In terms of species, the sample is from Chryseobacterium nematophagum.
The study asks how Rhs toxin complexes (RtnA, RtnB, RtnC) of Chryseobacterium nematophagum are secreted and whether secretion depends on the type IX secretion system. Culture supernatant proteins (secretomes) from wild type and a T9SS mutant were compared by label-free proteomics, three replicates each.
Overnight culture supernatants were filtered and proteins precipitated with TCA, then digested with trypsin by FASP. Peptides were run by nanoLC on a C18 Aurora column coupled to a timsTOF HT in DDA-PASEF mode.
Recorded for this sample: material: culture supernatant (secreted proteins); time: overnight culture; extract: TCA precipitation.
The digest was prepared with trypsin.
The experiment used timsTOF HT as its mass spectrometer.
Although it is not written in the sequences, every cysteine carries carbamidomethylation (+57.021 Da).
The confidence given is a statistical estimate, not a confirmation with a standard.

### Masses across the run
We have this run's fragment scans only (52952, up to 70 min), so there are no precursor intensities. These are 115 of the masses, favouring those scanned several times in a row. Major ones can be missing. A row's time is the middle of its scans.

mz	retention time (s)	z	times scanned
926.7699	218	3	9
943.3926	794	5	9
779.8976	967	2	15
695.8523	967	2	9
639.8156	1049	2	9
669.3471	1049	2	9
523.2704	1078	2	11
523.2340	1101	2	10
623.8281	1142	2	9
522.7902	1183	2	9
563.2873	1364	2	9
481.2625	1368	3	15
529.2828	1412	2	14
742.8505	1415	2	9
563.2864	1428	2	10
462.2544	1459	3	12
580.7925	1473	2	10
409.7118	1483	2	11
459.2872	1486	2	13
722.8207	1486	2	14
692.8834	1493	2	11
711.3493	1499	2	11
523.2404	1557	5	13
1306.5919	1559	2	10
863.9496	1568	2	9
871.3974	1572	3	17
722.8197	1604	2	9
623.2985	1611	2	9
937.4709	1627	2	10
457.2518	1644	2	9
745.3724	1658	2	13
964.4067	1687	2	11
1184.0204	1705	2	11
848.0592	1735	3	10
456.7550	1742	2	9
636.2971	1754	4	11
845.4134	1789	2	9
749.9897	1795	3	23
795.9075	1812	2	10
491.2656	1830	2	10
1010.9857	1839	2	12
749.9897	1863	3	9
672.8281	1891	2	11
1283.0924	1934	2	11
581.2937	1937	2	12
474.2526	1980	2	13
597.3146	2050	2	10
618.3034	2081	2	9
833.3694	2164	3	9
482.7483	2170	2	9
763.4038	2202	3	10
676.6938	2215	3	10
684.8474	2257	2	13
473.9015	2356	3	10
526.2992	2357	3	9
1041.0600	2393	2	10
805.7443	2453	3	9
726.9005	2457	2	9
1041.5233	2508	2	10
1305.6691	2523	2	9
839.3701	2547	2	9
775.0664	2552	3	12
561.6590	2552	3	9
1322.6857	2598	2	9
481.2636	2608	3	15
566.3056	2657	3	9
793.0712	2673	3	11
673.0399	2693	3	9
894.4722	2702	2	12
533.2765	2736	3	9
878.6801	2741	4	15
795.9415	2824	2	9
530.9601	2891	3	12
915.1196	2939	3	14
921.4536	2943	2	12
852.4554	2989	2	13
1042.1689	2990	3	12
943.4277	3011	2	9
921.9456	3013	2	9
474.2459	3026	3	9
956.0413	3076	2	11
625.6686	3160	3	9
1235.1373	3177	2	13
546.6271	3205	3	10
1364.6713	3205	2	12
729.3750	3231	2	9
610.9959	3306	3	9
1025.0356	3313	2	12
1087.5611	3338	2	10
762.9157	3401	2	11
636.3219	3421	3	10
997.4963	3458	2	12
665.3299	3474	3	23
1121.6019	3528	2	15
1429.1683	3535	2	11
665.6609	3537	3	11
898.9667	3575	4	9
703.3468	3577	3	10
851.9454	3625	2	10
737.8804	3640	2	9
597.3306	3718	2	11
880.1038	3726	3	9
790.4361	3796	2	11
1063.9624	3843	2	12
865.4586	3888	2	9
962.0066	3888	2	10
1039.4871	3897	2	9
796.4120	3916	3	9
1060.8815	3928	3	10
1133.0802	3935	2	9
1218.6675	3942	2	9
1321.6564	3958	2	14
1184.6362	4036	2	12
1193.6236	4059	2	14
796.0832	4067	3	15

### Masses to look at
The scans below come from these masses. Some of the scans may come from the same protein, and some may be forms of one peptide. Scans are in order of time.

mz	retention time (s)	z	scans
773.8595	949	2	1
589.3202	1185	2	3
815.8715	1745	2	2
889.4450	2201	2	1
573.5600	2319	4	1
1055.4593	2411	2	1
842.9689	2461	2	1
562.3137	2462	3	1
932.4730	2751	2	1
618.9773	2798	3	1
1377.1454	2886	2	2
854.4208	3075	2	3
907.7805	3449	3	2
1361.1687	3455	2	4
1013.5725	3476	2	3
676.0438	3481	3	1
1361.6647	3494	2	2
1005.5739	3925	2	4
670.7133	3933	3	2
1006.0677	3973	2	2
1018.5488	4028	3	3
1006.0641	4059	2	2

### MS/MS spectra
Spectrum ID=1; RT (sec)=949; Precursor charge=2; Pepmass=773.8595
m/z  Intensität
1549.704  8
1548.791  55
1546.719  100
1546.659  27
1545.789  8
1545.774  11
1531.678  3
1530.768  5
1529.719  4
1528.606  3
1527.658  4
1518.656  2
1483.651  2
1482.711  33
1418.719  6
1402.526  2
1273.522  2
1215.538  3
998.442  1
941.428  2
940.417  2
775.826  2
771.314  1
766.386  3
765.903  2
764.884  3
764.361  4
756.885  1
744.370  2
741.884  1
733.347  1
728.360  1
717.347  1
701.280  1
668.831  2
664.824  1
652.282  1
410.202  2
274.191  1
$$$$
Fragment ions: [(274.19, "y2"), (664.82, "y11++"), (940.42, "y8"), (941.43, "y8 13C"), (1215.54, "y10"), (1273.52, "b11")]
Best candidate: M[Oxidation]ALKM[Oxidation]HNEGNDVR
Est. probability: 90%
Lower-ranked matches: none in contention

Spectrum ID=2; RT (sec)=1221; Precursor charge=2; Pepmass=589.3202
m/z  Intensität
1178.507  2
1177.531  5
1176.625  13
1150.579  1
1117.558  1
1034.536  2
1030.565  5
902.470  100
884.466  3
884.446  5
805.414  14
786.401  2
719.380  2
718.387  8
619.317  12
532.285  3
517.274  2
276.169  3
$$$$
Fragment ions: [(276.17, "b2"), (532.29, "y4"), (619.32, "y5"), (718.39, "y6"), (805.41, "y7"), (884.47, "y8-H2O"), (902.47, "y8"), (1030.57, "y9")]
Best candidate: FKPSVSTQQR
Est. probability: 99%
Lower-ranked matches: none in contention

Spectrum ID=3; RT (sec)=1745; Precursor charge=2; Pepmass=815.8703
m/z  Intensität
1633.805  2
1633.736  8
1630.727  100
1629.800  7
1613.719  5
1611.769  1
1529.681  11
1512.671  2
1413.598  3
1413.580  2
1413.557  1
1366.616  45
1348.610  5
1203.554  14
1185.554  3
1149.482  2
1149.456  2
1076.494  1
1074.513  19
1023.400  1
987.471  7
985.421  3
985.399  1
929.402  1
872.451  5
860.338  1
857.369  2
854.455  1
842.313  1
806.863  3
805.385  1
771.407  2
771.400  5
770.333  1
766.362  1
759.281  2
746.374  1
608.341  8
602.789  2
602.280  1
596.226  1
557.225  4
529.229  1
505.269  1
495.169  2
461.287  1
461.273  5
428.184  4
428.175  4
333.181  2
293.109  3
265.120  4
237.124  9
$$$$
Fragment ions: [(237.12, "a2"), (265.12, "b2"), (333.18, "y3"), (428.18, "b3"), (461.27, "y4"), (529.23, "a4"), (557.23, "b4"), (602.28, "y10++"), (608.34, "y5"), (759.28, "b6"), (771.40, "y6"), (806.86, "prec-H2O++"), (842.31, "b7-H2O"), (854.46, "y7-H2O"), (860.34, "b7"), (872.45, "y7"), (987.47, "y8"), (1023.40, "b8"), (1074.51, "y9"), (1185.55, "y10-H2O"), (1203.55, "y10"), (1348.61, "y11-H2O"), (1366.62, "y11"), (1413.58, "b11"), (1512.67, "y12-NH3"), (1529.68, "y12"), (1630.73, "prec")]
Best candidate: TYYESDTYFKDAK
Est. probability: 99%
Lower-ranked matches: none in contention

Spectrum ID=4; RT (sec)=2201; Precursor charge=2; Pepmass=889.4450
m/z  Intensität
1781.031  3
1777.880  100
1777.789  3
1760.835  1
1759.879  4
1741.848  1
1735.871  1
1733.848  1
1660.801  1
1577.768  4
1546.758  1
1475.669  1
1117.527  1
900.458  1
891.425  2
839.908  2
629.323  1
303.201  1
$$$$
Fragment ions: [(303.20, "y3"), (629.32, "y5"), (839.91, "y14++"), (900.46, "y7"), (1475.67, "b12"), (1577.77, "y13"), (1660.80, "y14-H2O"), (1777.88, "prec")]
Best candidate: VTFNSITDRDYYVGK
Est. probability: 90%
Lower-ranked matches: none in contention

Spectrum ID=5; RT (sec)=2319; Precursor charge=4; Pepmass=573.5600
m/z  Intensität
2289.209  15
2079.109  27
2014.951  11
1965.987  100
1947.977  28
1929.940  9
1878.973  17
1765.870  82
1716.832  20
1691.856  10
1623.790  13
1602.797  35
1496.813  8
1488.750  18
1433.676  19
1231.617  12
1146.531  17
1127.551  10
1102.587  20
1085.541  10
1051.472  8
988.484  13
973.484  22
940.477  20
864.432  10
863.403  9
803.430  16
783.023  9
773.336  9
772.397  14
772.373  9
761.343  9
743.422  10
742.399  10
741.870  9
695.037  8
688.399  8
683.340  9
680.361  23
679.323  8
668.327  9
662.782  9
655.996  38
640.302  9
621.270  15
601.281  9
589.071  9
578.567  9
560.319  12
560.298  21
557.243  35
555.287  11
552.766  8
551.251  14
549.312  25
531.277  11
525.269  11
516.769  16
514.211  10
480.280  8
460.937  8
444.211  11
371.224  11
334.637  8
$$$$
Fragment ions: [(444.21, "KEAD internal"), (560.30, "y5"), (656.00, "y17+++"), (680.36, "y12++"), (688.40, "y6"), (803.43, "y7"), (1085.54, "y10-NH3"), (1102.59, "y10"), (1231.62, "y11"), (1488.75, "y13"), (1602.80, "y14"), (1765.87, "y15"), (1878.97, "y16"), (1947.98, "y17-H2O"), (1965.99, "y17")]
Best candidate: IVLSLYNEKEADLDKNIGEK
Est. probability: 99%
Lower-ranked matches: none in contention

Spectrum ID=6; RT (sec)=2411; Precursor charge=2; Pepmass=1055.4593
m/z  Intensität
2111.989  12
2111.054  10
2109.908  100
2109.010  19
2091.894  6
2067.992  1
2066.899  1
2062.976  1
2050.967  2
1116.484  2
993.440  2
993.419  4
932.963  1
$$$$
Fragment ions: [(993.42, "y8"), (2109.91, "prec")]
Best candidate: EYYFDDKGVPFTDNDER
Est. probability: 60%
Lower-ranked matches: something else (40%)

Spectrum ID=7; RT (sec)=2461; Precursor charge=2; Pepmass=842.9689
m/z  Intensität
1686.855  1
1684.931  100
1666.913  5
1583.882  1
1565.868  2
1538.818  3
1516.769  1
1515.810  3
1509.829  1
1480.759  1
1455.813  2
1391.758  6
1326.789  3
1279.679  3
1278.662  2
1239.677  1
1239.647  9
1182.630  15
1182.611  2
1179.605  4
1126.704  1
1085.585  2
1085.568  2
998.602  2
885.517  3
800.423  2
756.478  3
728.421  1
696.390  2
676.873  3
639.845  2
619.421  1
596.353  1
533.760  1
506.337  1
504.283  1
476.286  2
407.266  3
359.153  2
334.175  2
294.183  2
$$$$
Fragment ions: [(294.18, "y2"), (359.15, "b3"), (407.27, "y3"), (506.34, "y4"), (533.76, "b9++"), (619.42, "y5"), (639.85, "b11++"), (696.39, "b12++"), (728.42, "y12++"), (756.48, "y6"), (800.42, "b7"), (885.52, "y7"), (998.60, "y8"), (1126.70, "y9"), (1179.61, "b10"), (1278.66, "b11"), (1326.79, "y11"), (1391.76, "b12"), (1455.81, "y12"), (1538.82, "b13"), (1565.87, "y13-H2O"), (1583.88, "y13"), (1684.93, "prec")]
Best candidate: TQEAEKIEHLVLFK
Est. probability: 99%
Lower-ranked matches: none in contention
Another precursor seems to contribute: VAYLGPPGSFTHLAAGK (2+, m/z 843.46): b3 334.18, b5 504.28, y6 596.35, y11 1085.59, y12 1182.63, y13 1239.65, y15 1515.81

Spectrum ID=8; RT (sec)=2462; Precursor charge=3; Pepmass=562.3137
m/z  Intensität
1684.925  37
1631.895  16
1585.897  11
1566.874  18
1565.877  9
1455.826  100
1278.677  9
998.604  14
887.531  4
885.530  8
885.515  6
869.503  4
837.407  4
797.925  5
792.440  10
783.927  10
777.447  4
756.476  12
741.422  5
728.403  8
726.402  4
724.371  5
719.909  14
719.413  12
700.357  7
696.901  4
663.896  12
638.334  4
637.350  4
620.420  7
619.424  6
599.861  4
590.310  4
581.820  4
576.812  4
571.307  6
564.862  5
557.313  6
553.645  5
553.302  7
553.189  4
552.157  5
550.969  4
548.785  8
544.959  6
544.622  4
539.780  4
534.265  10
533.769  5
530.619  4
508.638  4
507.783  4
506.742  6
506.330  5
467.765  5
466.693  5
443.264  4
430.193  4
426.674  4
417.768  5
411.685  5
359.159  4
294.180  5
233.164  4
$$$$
The same neutral mass as scan 7, at another charge and at about the same time. The peaks in common include that scan's y2, y4, y5, y6, y7, y8, y12 and y12++.
Fragment ions: [(294.18, "y2"), (359.16, "b3"), (430.19, "b4"), (443.26, "y7++"), (506.33, "y4"), (533.77, "b9++"), (590.31, "b10++"), (619.42, "y5"), (663.90, "y11++"), (719.41, "y12-H2O++"), (719.91, "y12-NH3++"), (728.40, "y12++"), (756.48, "y6"), (783.93, "y13-NH3++"), (792.44, "y13++"), (885.52, "y7"), (998.60, "y8"), (1278.68, "b11"), (1455.83, "y12"), (1565.88, "y13-H2O"), (1566.87, "y13-NH3"), (1684.93, "prec")]
Best candidate: TQEAEKIEHLVLFK
Est. probability: 99%
Lower-ranked matches: none in contention

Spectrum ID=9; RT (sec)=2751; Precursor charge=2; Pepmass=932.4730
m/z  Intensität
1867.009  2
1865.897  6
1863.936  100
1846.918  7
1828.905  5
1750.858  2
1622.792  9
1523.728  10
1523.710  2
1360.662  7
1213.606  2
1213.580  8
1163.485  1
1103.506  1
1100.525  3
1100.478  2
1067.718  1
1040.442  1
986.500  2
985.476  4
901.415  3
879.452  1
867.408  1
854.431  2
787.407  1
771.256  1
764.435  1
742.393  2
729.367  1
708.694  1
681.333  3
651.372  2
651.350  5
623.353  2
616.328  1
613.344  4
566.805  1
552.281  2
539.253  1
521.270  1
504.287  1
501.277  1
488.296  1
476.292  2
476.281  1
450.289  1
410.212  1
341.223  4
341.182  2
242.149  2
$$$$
Fragment ions: [(242.15, "b2"), (341.22, "b3"), (410.21, "VYF internal"), (450.29, "y3"), (504.29, "b4"), (539.25, "YFID internal"), (613.34, "y4"), (623.35, "a5"), (651.35, "b5"), (742.39, "y5"), (764.44, "b6"), (867.41, "y13-NH3++"), (879.45, "b7"), (985.48, "y7"), (1213.58, "y9"), (1360.66, "y10"), (1523.71, "y11"), (1622.79, "y12"), (1750.86, "y13"), (1863.94, "prec")]
Best candidate: LQVYFIDNEEYFKR
Est. probability: 99%
Lower-ranked matches: none in contention

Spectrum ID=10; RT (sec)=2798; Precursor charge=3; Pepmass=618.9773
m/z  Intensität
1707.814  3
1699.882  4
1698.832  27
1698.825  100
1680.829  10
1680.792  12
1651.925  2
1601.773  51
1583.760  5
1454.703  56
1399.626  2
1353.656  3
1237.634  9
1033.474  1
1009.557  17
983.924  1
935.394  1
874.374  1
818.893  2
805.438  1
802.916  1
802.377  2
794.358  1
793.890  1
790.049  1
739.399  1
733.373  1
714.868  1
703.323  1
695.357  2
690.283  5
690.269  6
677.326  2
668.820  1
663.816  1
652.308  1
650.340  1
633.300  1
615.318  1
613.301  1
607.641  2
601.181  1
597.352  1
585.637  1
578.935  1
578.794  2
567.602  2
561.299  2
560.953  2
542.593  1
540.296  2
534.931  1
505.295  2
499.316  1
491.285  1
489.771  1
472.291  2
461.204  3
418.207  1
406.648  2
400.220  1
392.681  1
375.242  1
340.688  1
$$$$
Fragment ions: [(461.20, "PFTD internal"), (540.30, "y4"), (613.30, "prec-NH3+++"), (668.82, "y11-NH3++"), (677.33, "y11++"), (690.27, "PFTDND internal"), (1009.56, "y8"), (1353.66, "y11"), (1454.70, "y12"), (1583.76, "y13-H2O"), (1601.77, "y13"), (1680.79, "b15"), (1698.83, "y14")]
Best candidate: GVPFTDNDERAIFFAR
Est. probability: 90%
Lower-ranked matches: none in contention

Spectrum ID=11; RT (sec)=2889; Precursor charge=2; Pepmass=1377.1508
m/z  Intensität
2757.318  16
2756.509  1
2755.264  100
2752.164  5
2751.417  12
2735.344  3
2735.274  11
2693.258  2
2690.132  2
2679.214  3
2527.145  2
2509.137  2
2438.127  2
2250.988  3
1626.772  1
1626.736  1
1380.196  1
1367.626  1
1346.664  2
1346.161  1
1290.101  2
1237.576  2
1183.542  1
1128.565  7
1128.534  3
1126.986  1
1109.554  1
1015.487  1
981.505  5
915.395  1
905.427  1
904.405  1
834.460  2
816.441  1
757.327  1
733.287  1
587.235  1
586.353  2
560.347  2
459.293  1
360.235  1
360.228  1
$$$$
Fragment ions: [(360.23, "y3"), (459.29, "y4"), (560.35, "y5"), (586.35, "b5-H2O"), (816.44, "b7-H2O"), (834.46, "b7"), (981.51, "b8"), (1128.57, "b9"), (1237.58, "y11"), (2250.99, "y19"), (2509.14, "y21-H2O"), (2527.15, "y21")]
Best candidate: ILYITTEM[Oxidation]FPYQEDTNM[Oxidation]ATVVNK
Est. probability: 90%
Lower-ranked matches: none in contention

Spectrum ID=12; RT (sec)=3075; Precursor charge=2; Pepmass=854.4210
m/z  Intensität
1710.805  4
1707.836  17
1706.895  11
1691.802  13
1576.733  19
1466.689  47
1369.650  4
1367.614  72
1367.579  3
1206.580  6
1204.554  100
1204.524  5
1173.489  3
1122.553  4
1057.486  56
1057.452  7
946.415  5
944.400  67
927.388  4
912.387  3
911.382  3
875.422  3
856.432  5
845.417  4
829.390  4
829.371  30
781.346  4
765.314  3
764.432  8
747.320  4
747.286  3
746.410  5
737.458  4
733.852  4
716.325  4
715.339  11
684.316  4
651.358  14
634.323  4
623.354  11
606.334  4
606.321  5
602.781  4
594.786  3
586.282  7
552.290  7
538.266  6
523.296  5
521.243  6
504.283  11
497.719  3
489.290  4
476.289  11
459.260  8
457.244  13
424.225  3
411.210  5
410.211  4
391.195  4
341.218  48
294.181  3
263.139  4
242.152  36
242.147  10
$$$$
Against scan 9, this peptide measures about 156.10 Da lighter. The peaks in common include scan 9's b2, b3, b4, b5 and b6. Shifted by that mass: that scan's y3 to 294.18 (y2 here), y4 to 457.24 (y3 here), y5 to 586.28 (y4 here), y7 to 829.37 (y6 here), y9 to 1057.49 (y8 here).
Fragment ions: [(242.15, "b2"), (263.14, "VY internal"), (294.18, "y2"), (341.22, "b3"), (391.20, "QVY internal"), (410.21, "VYF internal"), (424.23, "YFI internal"), (457.24, "y3"), (476.29, "a4"), (504.28, "b4"), (523.30, "VYFI internal"), (538.27, "QVYF internal"), (586.28, "y4"), (602.78, "y9++"), (623.35, "a5"), (634.32, "b5-NH3"), (651.36, "b5"), (684.32, "y10++"), (715.34, "y5"), (733.85, "y11++"), (764.43, "b6"), (829.37, "y6"), (845.42, "prec-H2O++"), (927.39, "y7-NH3"), (944.40, "y7"), (1057.49, "y8"), (1122.55, "b9"), (1204.55, "y9"), (1367.61, "y10"), (1466.69, "y11"), (1576.73, "y12-H2O"), (1707.84, "prec")]
Best candidate: LQVYFIDNEEYFK
Est. probability: 99%
Lower-ranked matches: none in contention

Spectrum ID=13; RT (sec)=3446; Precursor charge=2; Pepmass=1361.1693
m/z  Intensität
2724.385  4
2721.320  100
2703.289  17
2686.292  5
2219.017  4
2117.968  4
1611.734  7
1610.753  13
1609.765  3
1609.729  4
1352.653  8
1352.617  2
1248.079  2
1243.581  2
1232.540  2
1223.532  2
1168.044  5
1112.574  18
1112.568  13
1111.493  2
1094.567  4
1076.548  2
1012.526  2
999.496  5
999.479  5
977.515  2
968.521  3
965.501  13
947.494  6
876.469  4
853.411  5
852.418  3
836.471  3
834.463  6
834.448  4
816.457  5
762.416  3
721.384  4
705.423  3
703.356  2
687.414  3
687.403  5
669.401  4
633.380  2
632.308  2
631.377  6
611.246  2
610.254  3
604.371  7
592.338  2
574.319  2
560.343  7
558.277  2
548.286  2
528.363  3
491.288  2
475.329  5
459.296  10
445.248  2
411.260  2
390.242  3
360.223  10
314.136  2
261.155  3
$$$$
Compared with scan 11, the neutral mass is about 31.96 Da lighter. The peaks in common include that scan's b7, y3, y4 and y5. Moved by the same mass: that scan's y19 to 2219.02.
Fragment ions: [(261.16, "y2"), (360.22, "y3"), (390.24, "b3"), (459.30, "y4"), (491.29, "LYIT internal"), (560.34, "y5"), (604.37, "b5"), (631.38, "y6"), (687.40, "b6-H2O"), (705.42, "b6"), (762.42, "y7"), (816.46, "b7-H2O"), (834.46, "b7"), (876.47, "y8"), (947.49, "b8-H2O"), (965.50, "b8"), (977.52, "y9"), (1094.57, "b9-H2O"), (1112.57, "b9"), (1248.08, "y21++"), (1352.65, "prec-NH3++"), (1609.77, "y14"), (2117.97, "y18"), (2219.02, "y19"), (2721.32, "prec")]
Best candidate: ILYITTEMFPYQEDTNMATVVNK
Est. probability: 99%
Lower-ranked matches: none in contention

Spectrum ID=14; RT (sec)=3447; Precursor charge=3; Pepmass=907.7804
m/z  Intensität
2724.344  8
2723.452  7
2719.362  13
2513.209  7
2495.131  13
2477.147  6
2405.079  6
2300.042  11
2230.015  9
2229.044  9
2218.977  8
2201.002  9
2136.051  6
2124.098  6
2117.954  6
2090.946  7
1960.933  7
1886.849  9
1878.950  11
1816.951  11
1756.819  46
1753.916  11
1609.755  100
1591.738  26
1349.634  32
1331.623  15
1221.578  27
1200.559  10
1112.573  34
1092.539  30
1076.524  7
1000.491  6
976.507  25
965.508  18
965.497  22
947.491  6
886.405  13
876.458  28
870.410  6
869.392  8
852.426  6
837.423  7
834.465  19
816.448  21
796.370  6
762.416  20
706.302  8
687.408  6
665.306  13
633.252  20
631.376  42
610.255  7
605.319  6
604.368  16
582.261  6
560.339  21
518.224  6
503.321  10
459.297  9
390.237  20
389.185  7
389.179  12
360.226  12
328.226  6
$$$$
Same neutral mass as scan 13, in a different charge state and at about the same time. Shared peaks include scan 13's y4, y5, y6, y7, y8, y14, y18 and y19.
Fragment ions: [(360.23, "y3"), (389.18, "PYQ internal"), (390.24, "b3"), (459.30, "y4"), (503.32, "b4"), (518.22, "PYQE internal"), (560.34, "y5"), (604.37, "b5"), (631.38, "y6"), (633.25, "PYQED internal"), (687.41, "b6-H2O"), (762.42, "y7"), (796.37, "y14-H2O++"), (816.45, "b7-H2O"), (834.47, "b7"), (870.41, "y15-NH3++"), (876.46, "y8"), (947.49, "b8-H2O"), (965.50, "b8"), (1092.54, "y10"), (1112.57, "b9"), (1221.58, "y11"), (1331.62, "y12-H2O"), (1349.63, "y12"), (1591.74, "y14-H2O"), (1609.76, "y14"), (1756.82, "y15"), (2090.95, "b17"), (2117.95, "y18"), (2201.00, "y19-H2O"), (2218.98, "y19"), (2477.15, "y21-H2O"), (2495.13, "y21")]
Best candidate: ILYITTEMFPYQEDTNMATVVNK
Est. probability: 99%
Lower-ranked matches: none in contention

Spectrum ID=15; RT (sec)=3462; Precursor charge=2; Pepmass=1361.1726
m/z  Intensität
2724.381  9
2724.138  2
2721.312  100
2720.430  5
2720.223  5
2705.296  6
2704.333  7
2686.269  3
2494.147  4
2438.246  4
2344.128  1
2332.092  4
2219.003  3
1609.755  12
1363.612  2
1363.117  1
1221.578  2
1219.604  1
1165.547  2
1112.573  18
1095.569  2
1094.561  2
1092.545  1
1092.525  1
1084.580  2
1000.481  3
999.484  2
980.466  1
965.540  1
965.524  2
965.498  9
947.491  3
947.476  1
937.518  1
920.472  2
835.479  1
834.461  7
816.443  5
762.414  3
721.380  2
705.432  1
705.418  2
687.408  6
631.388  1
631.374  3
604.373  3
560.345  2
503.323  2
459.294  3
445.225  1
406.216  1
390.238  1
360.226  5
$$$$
Same precursor as scan 13 and at about the same time. The peaks in common include scan 13's b9, y3, y4, y5, y6, y7, y14 and y19.
Fragment ions: [(360.23, "y3"), (390.24, "b3"), (459.29, "y4"), (503.32, "b4"), (560.35, "y5"), (604.37, "b5"), (631.37, "y6"), (687.41, "b6-H2O"), (705.42, "b6"), (762.41, "y7"), (816.44, "b7-H2O"), (834.46, "b7"), (947.49, "b8-H2O"), (965.50, "b8"), (1084.58, "a9"), (1092.55, "y10"), (1094.56, "b9-H2O"), (1095.57, "b9-H2O 13C"), (1112.57, "b9"), (1221.58, "y11"), (1609.76, "y14"), (2219.00, "y19"), (2332.09, "y20"), (2721.31, "prec")]
Best candidate: ILYITTEMFPYQEDTNMATVVNK
Est. probability: 99%
Lower-ranked matches: none in contention

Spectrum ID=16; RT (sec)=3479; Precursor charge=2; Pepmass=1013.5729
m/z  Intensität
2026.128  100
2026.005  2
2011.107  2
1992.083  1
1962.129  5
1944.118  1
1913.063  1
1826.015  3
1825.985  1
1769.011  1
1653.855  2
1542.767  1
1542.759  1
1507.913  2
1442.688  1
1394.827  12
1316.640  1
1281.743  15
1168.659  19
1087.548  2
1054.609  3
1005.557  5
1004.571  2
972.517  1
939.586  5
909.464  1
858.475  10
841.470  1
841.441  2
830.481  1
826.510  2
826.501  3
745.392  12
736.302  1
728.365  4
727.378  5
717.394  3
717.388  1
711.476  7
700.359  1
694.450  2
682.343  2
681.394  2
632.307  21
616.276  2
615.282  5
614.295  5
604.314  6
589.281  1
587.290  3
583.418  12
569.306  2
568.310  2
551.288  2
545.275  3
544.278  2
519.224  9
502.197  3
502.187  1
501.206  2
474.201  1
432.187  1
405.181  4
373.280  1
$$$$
Fragment ions: [(373.28, "y3"), (405.18, "b4"), (502.20, "b5-NH3"), (519.22, "b5"), (568.31, "b6-CH4SO"), (583.42, "y5"), (604.31, "a6"), (614.30, "b6-H2O"), (615.28, "b6-NH3"), (632.31, "b6"), (681.39, "b7-CH4SO"), (694.45, "y6-NH3"), (711.48, "y6"), (717.39, "a7"), (727.38, "b7-H2O"), (728.37, "b7-NH3"), (745.39, "b7"), (826.50, "y7"), (830.48, "a8"), (858.48, "b8"), (939.59, "y8"), (972.52, "b9"), (1004.57, "prec-H2O++"), (1054.61, "y9"), (1087.55, "b10"), (1168.66, "y10"), (1281.74, "y11"), (1394.83, "y12"), (1507.91, "y13"), (1653.86, "b15"), (1826.02, "y16"), (2026.13, "prec")]
Best candidate: LSGM[Oxidation]NIIINDLDQPLIIK
Est. probability: 99%
Lower-ranked matches: none in contention

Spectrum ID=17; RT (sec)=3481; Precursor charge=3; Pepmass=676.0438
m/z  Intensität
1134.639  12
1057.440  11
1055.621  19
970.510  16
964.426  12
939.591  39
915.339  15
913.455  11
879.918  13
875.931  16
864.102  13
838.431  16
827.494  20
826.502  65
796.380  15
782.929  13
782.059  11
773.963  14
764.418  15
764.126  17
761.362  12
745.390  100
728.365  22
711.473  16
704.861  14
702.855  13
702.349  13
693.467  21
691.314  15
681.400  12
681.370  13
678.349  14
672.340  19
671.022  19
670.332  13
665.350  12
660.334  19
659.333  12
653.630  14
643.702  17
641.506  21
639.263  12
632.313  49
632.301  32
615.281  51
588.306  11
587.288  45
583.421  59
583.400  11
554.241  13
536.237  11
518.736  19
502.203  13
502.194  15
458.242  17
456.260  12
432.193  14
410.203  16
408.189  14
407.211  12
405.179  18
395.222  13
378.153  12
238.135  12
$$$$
The same neutral mass as scan 16, in a different charge state and at about the same time. Shared peaks include scan 16's b4, b6, b7, y5, y6, y7 and y8.
Fragment ions: [(405.18, "b4"), (432.19, "GM[Oxidation]NI internal"), (502.19, "b5-NH3"), (583.42, "y5"), (615.28, "b6-NH3"), (632.31, "b6"), (711.47, "y6"), (728.37, "b7-NH3"), (745.39, "b7"), (826.50, "y7"), (939.59, "y8")]
Best candidate: LSGM[Oxidation]NIIINDLDQPLIIK
Est. probability: 90%
Lower-ranked matches: none in contention

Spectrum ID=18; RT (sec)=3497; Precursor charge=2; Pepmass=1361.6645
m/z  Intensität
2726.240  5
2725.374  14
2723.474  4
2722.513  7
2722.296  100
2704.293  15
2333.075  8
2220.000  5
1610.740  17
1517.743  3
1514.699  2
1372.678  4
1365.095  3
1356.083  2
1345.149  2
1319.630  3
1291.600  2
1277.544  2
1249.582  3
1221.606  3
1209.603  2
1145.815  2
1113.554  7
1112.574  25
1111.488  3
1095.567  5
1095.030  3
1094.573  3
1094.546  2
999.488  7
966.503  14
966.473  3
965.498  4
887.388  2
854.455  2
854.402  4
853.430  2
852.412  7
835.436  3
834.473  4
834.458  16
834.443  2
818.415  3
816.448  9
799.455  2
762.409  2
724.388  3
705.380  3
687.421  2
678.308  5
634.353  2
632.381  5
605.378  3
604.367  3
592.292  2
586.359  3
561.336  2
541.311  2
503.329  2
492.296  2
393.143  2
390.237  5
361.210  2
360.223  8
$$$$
Fragment ions: [(360.22, "y3"), (390.24, "b3"), (503.33, "b4"), (586.36, "b5-H2O"), (604.37, "b5"), (687.42, "b6-H2O"), (762.41, "y7"), (816.45, "b7-H2O"), (834.46, "b7"), (965.50, "b8"), (1094.55, "b9-H2O"), (1112.57, "b9"), (1209.60, "b10"), (1372.68, "b11"), (1610.74, "y14"), (2220.00, "y19"), (2333.08, "y20"), (2722.30, "prec")]
Best candidate: ILYITTEMFPYQ[Deamidated]EDTNMATVVNK
Est. probability: 45%
Lower-ranked matches: ILYITTEMFPYQEDTN[Deamidated]MATVVNK (40%); something else (15%)
The peaks do not settle the modification site.

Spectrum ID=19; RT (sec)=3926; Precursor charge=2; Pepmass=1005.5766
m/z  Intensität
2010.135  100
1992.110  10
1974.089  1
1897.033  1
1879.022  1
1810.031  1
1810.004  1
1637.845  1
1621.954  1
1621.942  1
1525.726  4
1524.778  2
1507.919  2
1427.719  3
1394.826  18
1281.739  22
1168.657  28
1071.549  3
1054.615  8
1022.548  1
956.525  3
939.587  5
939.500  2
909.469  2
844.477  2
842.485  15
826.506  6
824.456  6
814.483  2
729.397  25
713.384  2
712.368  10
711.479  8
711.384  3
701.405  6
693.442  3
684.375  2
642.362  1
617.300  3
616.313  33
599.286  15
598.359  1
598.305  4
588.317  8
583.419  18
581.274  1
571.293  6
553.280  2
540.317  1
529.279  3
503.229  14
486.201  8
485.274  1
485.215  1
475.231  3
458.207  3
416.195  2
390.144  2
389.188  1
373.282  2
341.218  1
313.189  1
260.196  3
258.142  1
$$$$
Relative to scan 17, this peptide measures about 15.97 Da lighter. Recurring here: that scan's y5, y6, y7 and y8.
Fragment ions: [(258.14, "b3"), (260.20, "y2"), (341.22, "NII internal"), (373.28, "y3"), (389.19, "b4"), (390.14, "SGMN internal"), (416.20, "GMNI internal"), (475.23, "a5"), (485.22, "b5-H2O"), (486.20, "b5-NH3"), (503.23, "b5"), (583.42, "y5"), (588.32, "a6"), (598.31, "b6-H2O"), (599.29, "b6-NH3"), (616.31, "b6"), (701.41, "a7"), (711.38, "b7-H2O"), (711.48, "y6"), (712.37, "b7-NH3"), (729.40, "b7"), (814.48, "a8"), (826.51, "y7"), (842.49, "b8"), (939.50, "b9-NH3"), (939.59, "y8"), (956.53, "b9"), (1054.62, "y9"), (1071.55, "b10"), (1168.66, "y10"), (1281.74, "y11"), (1394.83, "y12"), (1427.72, "b13"), (1507.92, "y13"), (1524.78, "b14"), (1621.95, "y14"), (1637.85, "b15"), (1810.00, "y16"), (1879.02, "y17-H2O"), (1897.03, "y17"), (2010.14, "prec")]
Best candidate: LSGMNIIINDLDQPLIIK
Est. probability: 99%
Lower-ranked matches: none in contention

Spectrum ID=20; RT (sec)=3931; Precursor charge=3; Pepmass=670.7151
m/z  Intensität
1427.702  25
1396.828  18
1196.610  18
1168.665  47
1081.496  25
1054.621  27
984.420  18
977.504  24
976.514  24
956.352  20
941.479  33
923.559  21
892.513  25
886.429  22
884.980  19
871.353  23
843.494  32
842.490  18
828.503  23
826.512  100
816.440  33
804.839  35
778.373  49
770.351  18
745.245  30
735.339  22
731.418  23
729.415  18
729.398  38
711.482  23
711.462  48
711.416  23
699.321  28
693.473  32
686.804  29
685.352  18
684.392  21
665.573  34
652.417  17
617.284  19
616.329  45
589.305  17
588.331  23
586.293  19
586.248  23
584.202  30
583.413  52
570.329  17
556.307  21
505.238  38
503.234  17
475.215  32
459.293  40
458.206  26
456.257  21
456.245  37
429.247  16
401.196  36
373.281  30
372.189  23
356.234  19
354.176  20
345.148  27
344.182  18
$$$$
Same neutral mass as scan 19, at another charge and at about the same time. Shared peaks include that scan's b8, b13, y3, y5, y6, y7, y9 and y10.
Fragment ions: [(373.28, "y3"), (456.25, "IIND internal"), (503.23, "b5"), (583.41, "y5"), (711.48, "y6"), (729.40, "b7"), (826.51, "y7"), (842.49, "b8"), (1054.62, "y9"), (1168.67, "y10"), (1427.70, "b13")]
Best candidate: LSGMNIIINDLDQPLIIK
Est. probability: 90%
Lower-ranked matches: none in contention

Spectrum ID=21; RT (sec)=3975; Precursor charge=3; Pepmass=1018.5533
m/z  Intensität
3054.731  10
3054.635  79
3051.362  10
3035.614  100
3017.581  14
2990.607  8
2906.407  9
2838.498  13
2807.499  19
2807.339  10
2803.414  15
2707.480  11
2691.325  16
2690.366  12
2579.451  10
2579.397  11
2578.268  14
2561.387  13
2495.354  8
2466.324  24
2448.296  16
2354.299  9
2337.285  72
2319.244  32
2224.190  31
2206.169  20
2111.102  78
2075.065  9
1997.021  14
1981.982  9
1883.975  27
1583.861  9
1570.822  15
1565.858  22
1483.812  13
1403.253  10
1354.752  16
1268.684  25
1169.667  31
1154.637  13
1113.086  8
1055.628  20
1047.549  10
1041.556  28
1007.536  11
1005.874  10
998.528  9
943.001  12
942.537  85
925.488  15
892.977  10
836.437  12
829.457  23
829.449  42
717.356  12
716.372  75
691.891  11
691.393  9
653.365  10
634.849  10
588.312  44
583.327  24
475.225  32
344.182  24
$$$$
Fragment ions: none made
Best candidate: unassigned

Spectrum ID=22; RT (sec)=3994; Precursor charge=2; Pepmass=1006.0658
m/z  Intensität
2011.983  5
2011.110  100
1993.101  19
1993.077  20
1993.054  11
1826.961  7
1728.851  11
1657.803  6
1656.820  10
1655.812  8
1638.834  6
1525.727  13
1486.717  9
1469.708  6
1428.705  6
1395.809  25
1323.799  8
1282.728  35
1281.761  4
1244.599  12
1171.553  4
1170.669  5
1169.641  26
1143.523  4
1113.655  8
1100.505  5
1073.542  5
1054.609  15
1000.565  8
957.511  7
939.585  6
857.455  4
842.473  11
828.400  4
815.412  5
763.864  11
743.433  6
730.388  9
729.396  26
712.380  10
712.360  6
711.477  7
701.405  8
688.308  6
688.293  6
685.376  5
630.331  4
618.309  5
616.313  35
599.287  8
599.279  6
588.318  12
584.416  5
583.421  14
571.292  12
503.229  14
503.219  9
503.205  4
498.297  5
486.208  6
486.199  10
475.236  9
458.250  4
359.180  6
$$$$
Relative to scan 19, the neutral mass is about 0.98 Da heavier. Shared peaks include that scan's b5, b6, b7, b8, y5, y6, y8 and y9. Shifted by that mass: scan 19's b9 to 957.51, b13 to 1428.71, b15 to 1638.83, y10 to 1169.64, y11 to 1282.73.
Fragment ions: [(475.24, "a5"), (486.20, "b5-NH3"), (503.23, "b5"), (583.42, "y5"), (588.32, "a6"), (599.29, "b6-NH3"), (616.31, "b6"), (701.41, "a7"), (711.48, "y6"), (729.40, "b7"), (842.47, "b8"), (939.59, "y8"), (957.51, "b9"), (1054.61, "y9"), (1169.64, "y10"), (1282.73, "y11"), (1395.81, "y12"), (1428.71, "b13"), (1638.83, "b15"), (2011.11, "prec")]
Best candidate: LSGMNIIIN[Deamidated]DLDQPLIIK
Est. probability: 99%
Lower-ranked matches: none in contention

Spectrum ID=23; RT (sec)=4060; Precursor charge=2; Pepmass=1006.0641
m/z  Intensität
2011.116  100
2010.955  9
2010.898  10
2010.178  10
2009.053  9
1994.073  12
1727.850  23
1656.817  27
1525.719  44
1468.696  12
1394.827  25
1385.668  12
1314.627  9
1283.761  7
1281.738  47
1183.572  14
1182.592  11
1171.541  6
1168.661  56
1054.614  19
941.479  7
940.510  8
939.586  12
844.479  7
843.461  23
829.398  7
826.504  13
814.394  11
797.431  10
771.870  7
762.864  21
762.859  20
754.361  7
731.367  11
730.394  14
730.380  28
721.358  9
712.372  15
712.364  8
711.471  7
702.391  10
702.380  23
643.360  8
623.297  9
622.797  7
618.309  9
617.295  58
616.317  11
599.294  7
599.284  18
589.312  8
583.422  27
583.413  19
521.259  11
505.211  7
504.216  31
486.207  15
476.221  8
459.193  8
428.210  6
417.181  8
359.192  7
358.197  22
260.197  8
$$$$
Same precursor as scan 22. A modification may sit on another residue here, which would move the fragments between the two sites. Shared peaks include scan 22's y5, y6, y8 and y9.
Fragment ions: [(260.20, "y2"), (417.18, "GMN[Deamidated]I internal"), (486.21, "b5-H2O"), (504.22, "b5"), (583.42, "y5"), (599.28, "b6-H2O"), (617.30, "b6"), (702.38, "a7"), (711.47, "y6"), (712.37, "b7-H2O"), (730.38, "b7"), (826.50, "y7"), (843.46, "b8"), (939.59, "y8"), (940.51, "y17-H2O++"), (1054.61, "y9"), (1168.66, "y10"), (1281.74, "y11"), (1394.83, "y12"), (2011.12, "prec")]
Best candidate: LSGMN[Deamidated]IIINDLDQPLIIK
Est. probability: 95%
Lower-ranked matches: none in contention

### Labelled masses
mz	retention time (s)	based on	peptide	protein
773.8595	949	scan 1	M[Oxidation]ALKM[Oxidation]HNEGNDVR	starch synthase (A0A3M7LAJ4)
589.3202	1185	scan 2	FKPSVSTQQR	Stress-response A/B barrel domain-containing protein (A0A3M7L738)
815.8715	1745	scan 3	TYYESDTYFKDAK	starch synthase (A0A3M7LAJ4)
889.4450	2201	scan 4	VTFNSITDRDYYVGK	Stress-response A/B barrel domain-containing protein (A0A3M7L738)
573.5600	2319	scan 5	IVLSLYNEKEADLDKNIGEK	starch synthase (A0A3M7LAJ4)
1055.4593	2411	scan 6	EYYFDDKGVPFTDNDER (uncertain)	starch synthase (A0A3M7LAJ4), if the peptide is right
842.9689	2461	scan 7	TQEAEKIEHLVLFK	Stress-response A/B barrel domain-containing protein (A0A3M7L738)
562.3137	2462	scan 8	TQEAEKIEHLVLFK	Stress-response A/B barrel domain-containing protein (A0A3M7L738)
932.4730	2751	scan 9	LQVYFIDNEEYFKR	starch synthase (A0A3M7LAJ4)
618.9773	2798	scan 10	GVPFTDNDERAIFFAR	starch synthase (A0A3M7LAJ4)
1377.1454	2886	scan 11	ILYITTEM[Oxidation]FPYQEDTNM[Oxidation]ATVVNK	starch synthase (A0A3M7LAJ4)
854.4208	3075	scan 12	LQVYFIDNEEYFK	starch synthase (A0A3M7LAJ4)
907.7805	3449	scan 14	ILYITTEMFPYQEDTNMATVVNK	starch synthase (A0A3M7LAJ4)
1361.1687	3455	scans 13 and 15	ILYITTEMFPYQEDTNMATVVNK	starch synthase (A0A3M7LAJ4)
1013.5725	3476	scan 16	LSGM[Oxidation]NIIINDLDQPLIIK	starch synthase (A0A3M7LAJ4)
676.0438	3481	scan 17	LSGM[Oxidation]NIIINDLDQPLIIK	starch synthase (A0A3M7LAJ4)
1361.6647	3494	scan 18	ILYITTEMFPYQ[Deamidated]EDTNMATVVNK (site uncertain)	starch synthase (A0A3M7LAJ4)
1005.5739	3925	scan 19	LSGMNIIINDLDQPLIIK	starch synthase (A0A3M7LAJ4)
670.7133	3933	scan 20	LSGMNIIINDLDQPLIIK	starch synthase (A0A3M7LAJ4)
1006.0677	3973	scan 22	LSGMNIIIN[Deamidated]DLDQPLIIK	starch synthase (A0A3M7LAJ4)
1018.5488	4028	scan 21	unknown	-
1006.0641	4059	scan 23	LSGMN[Deamidated]IIINDLDQPLIIK	starch synthase (A0A3M7LAJ4)

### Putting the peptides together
- Scans 1, 3, 5, 9, 10, 11, 12, 13, 14, 15, 16, 17, 18, 19, 20, 22 and 23: 8 peptides of starch synthase (D1631_15570, A0A3M7LAJ4). These scans cover residues 6-41, 63-80, 89-102, 111-126 and 158-190 of its 256 residues. Scan 6 may belong here too.
- Scans 2, 4, 7 and 8: 3 peptides of Stress-response A/B barrel domain-containing protein (D1632_17055, A0A3M7L738). These scans cover residues 42-65 and 109-123 of its 299 residues.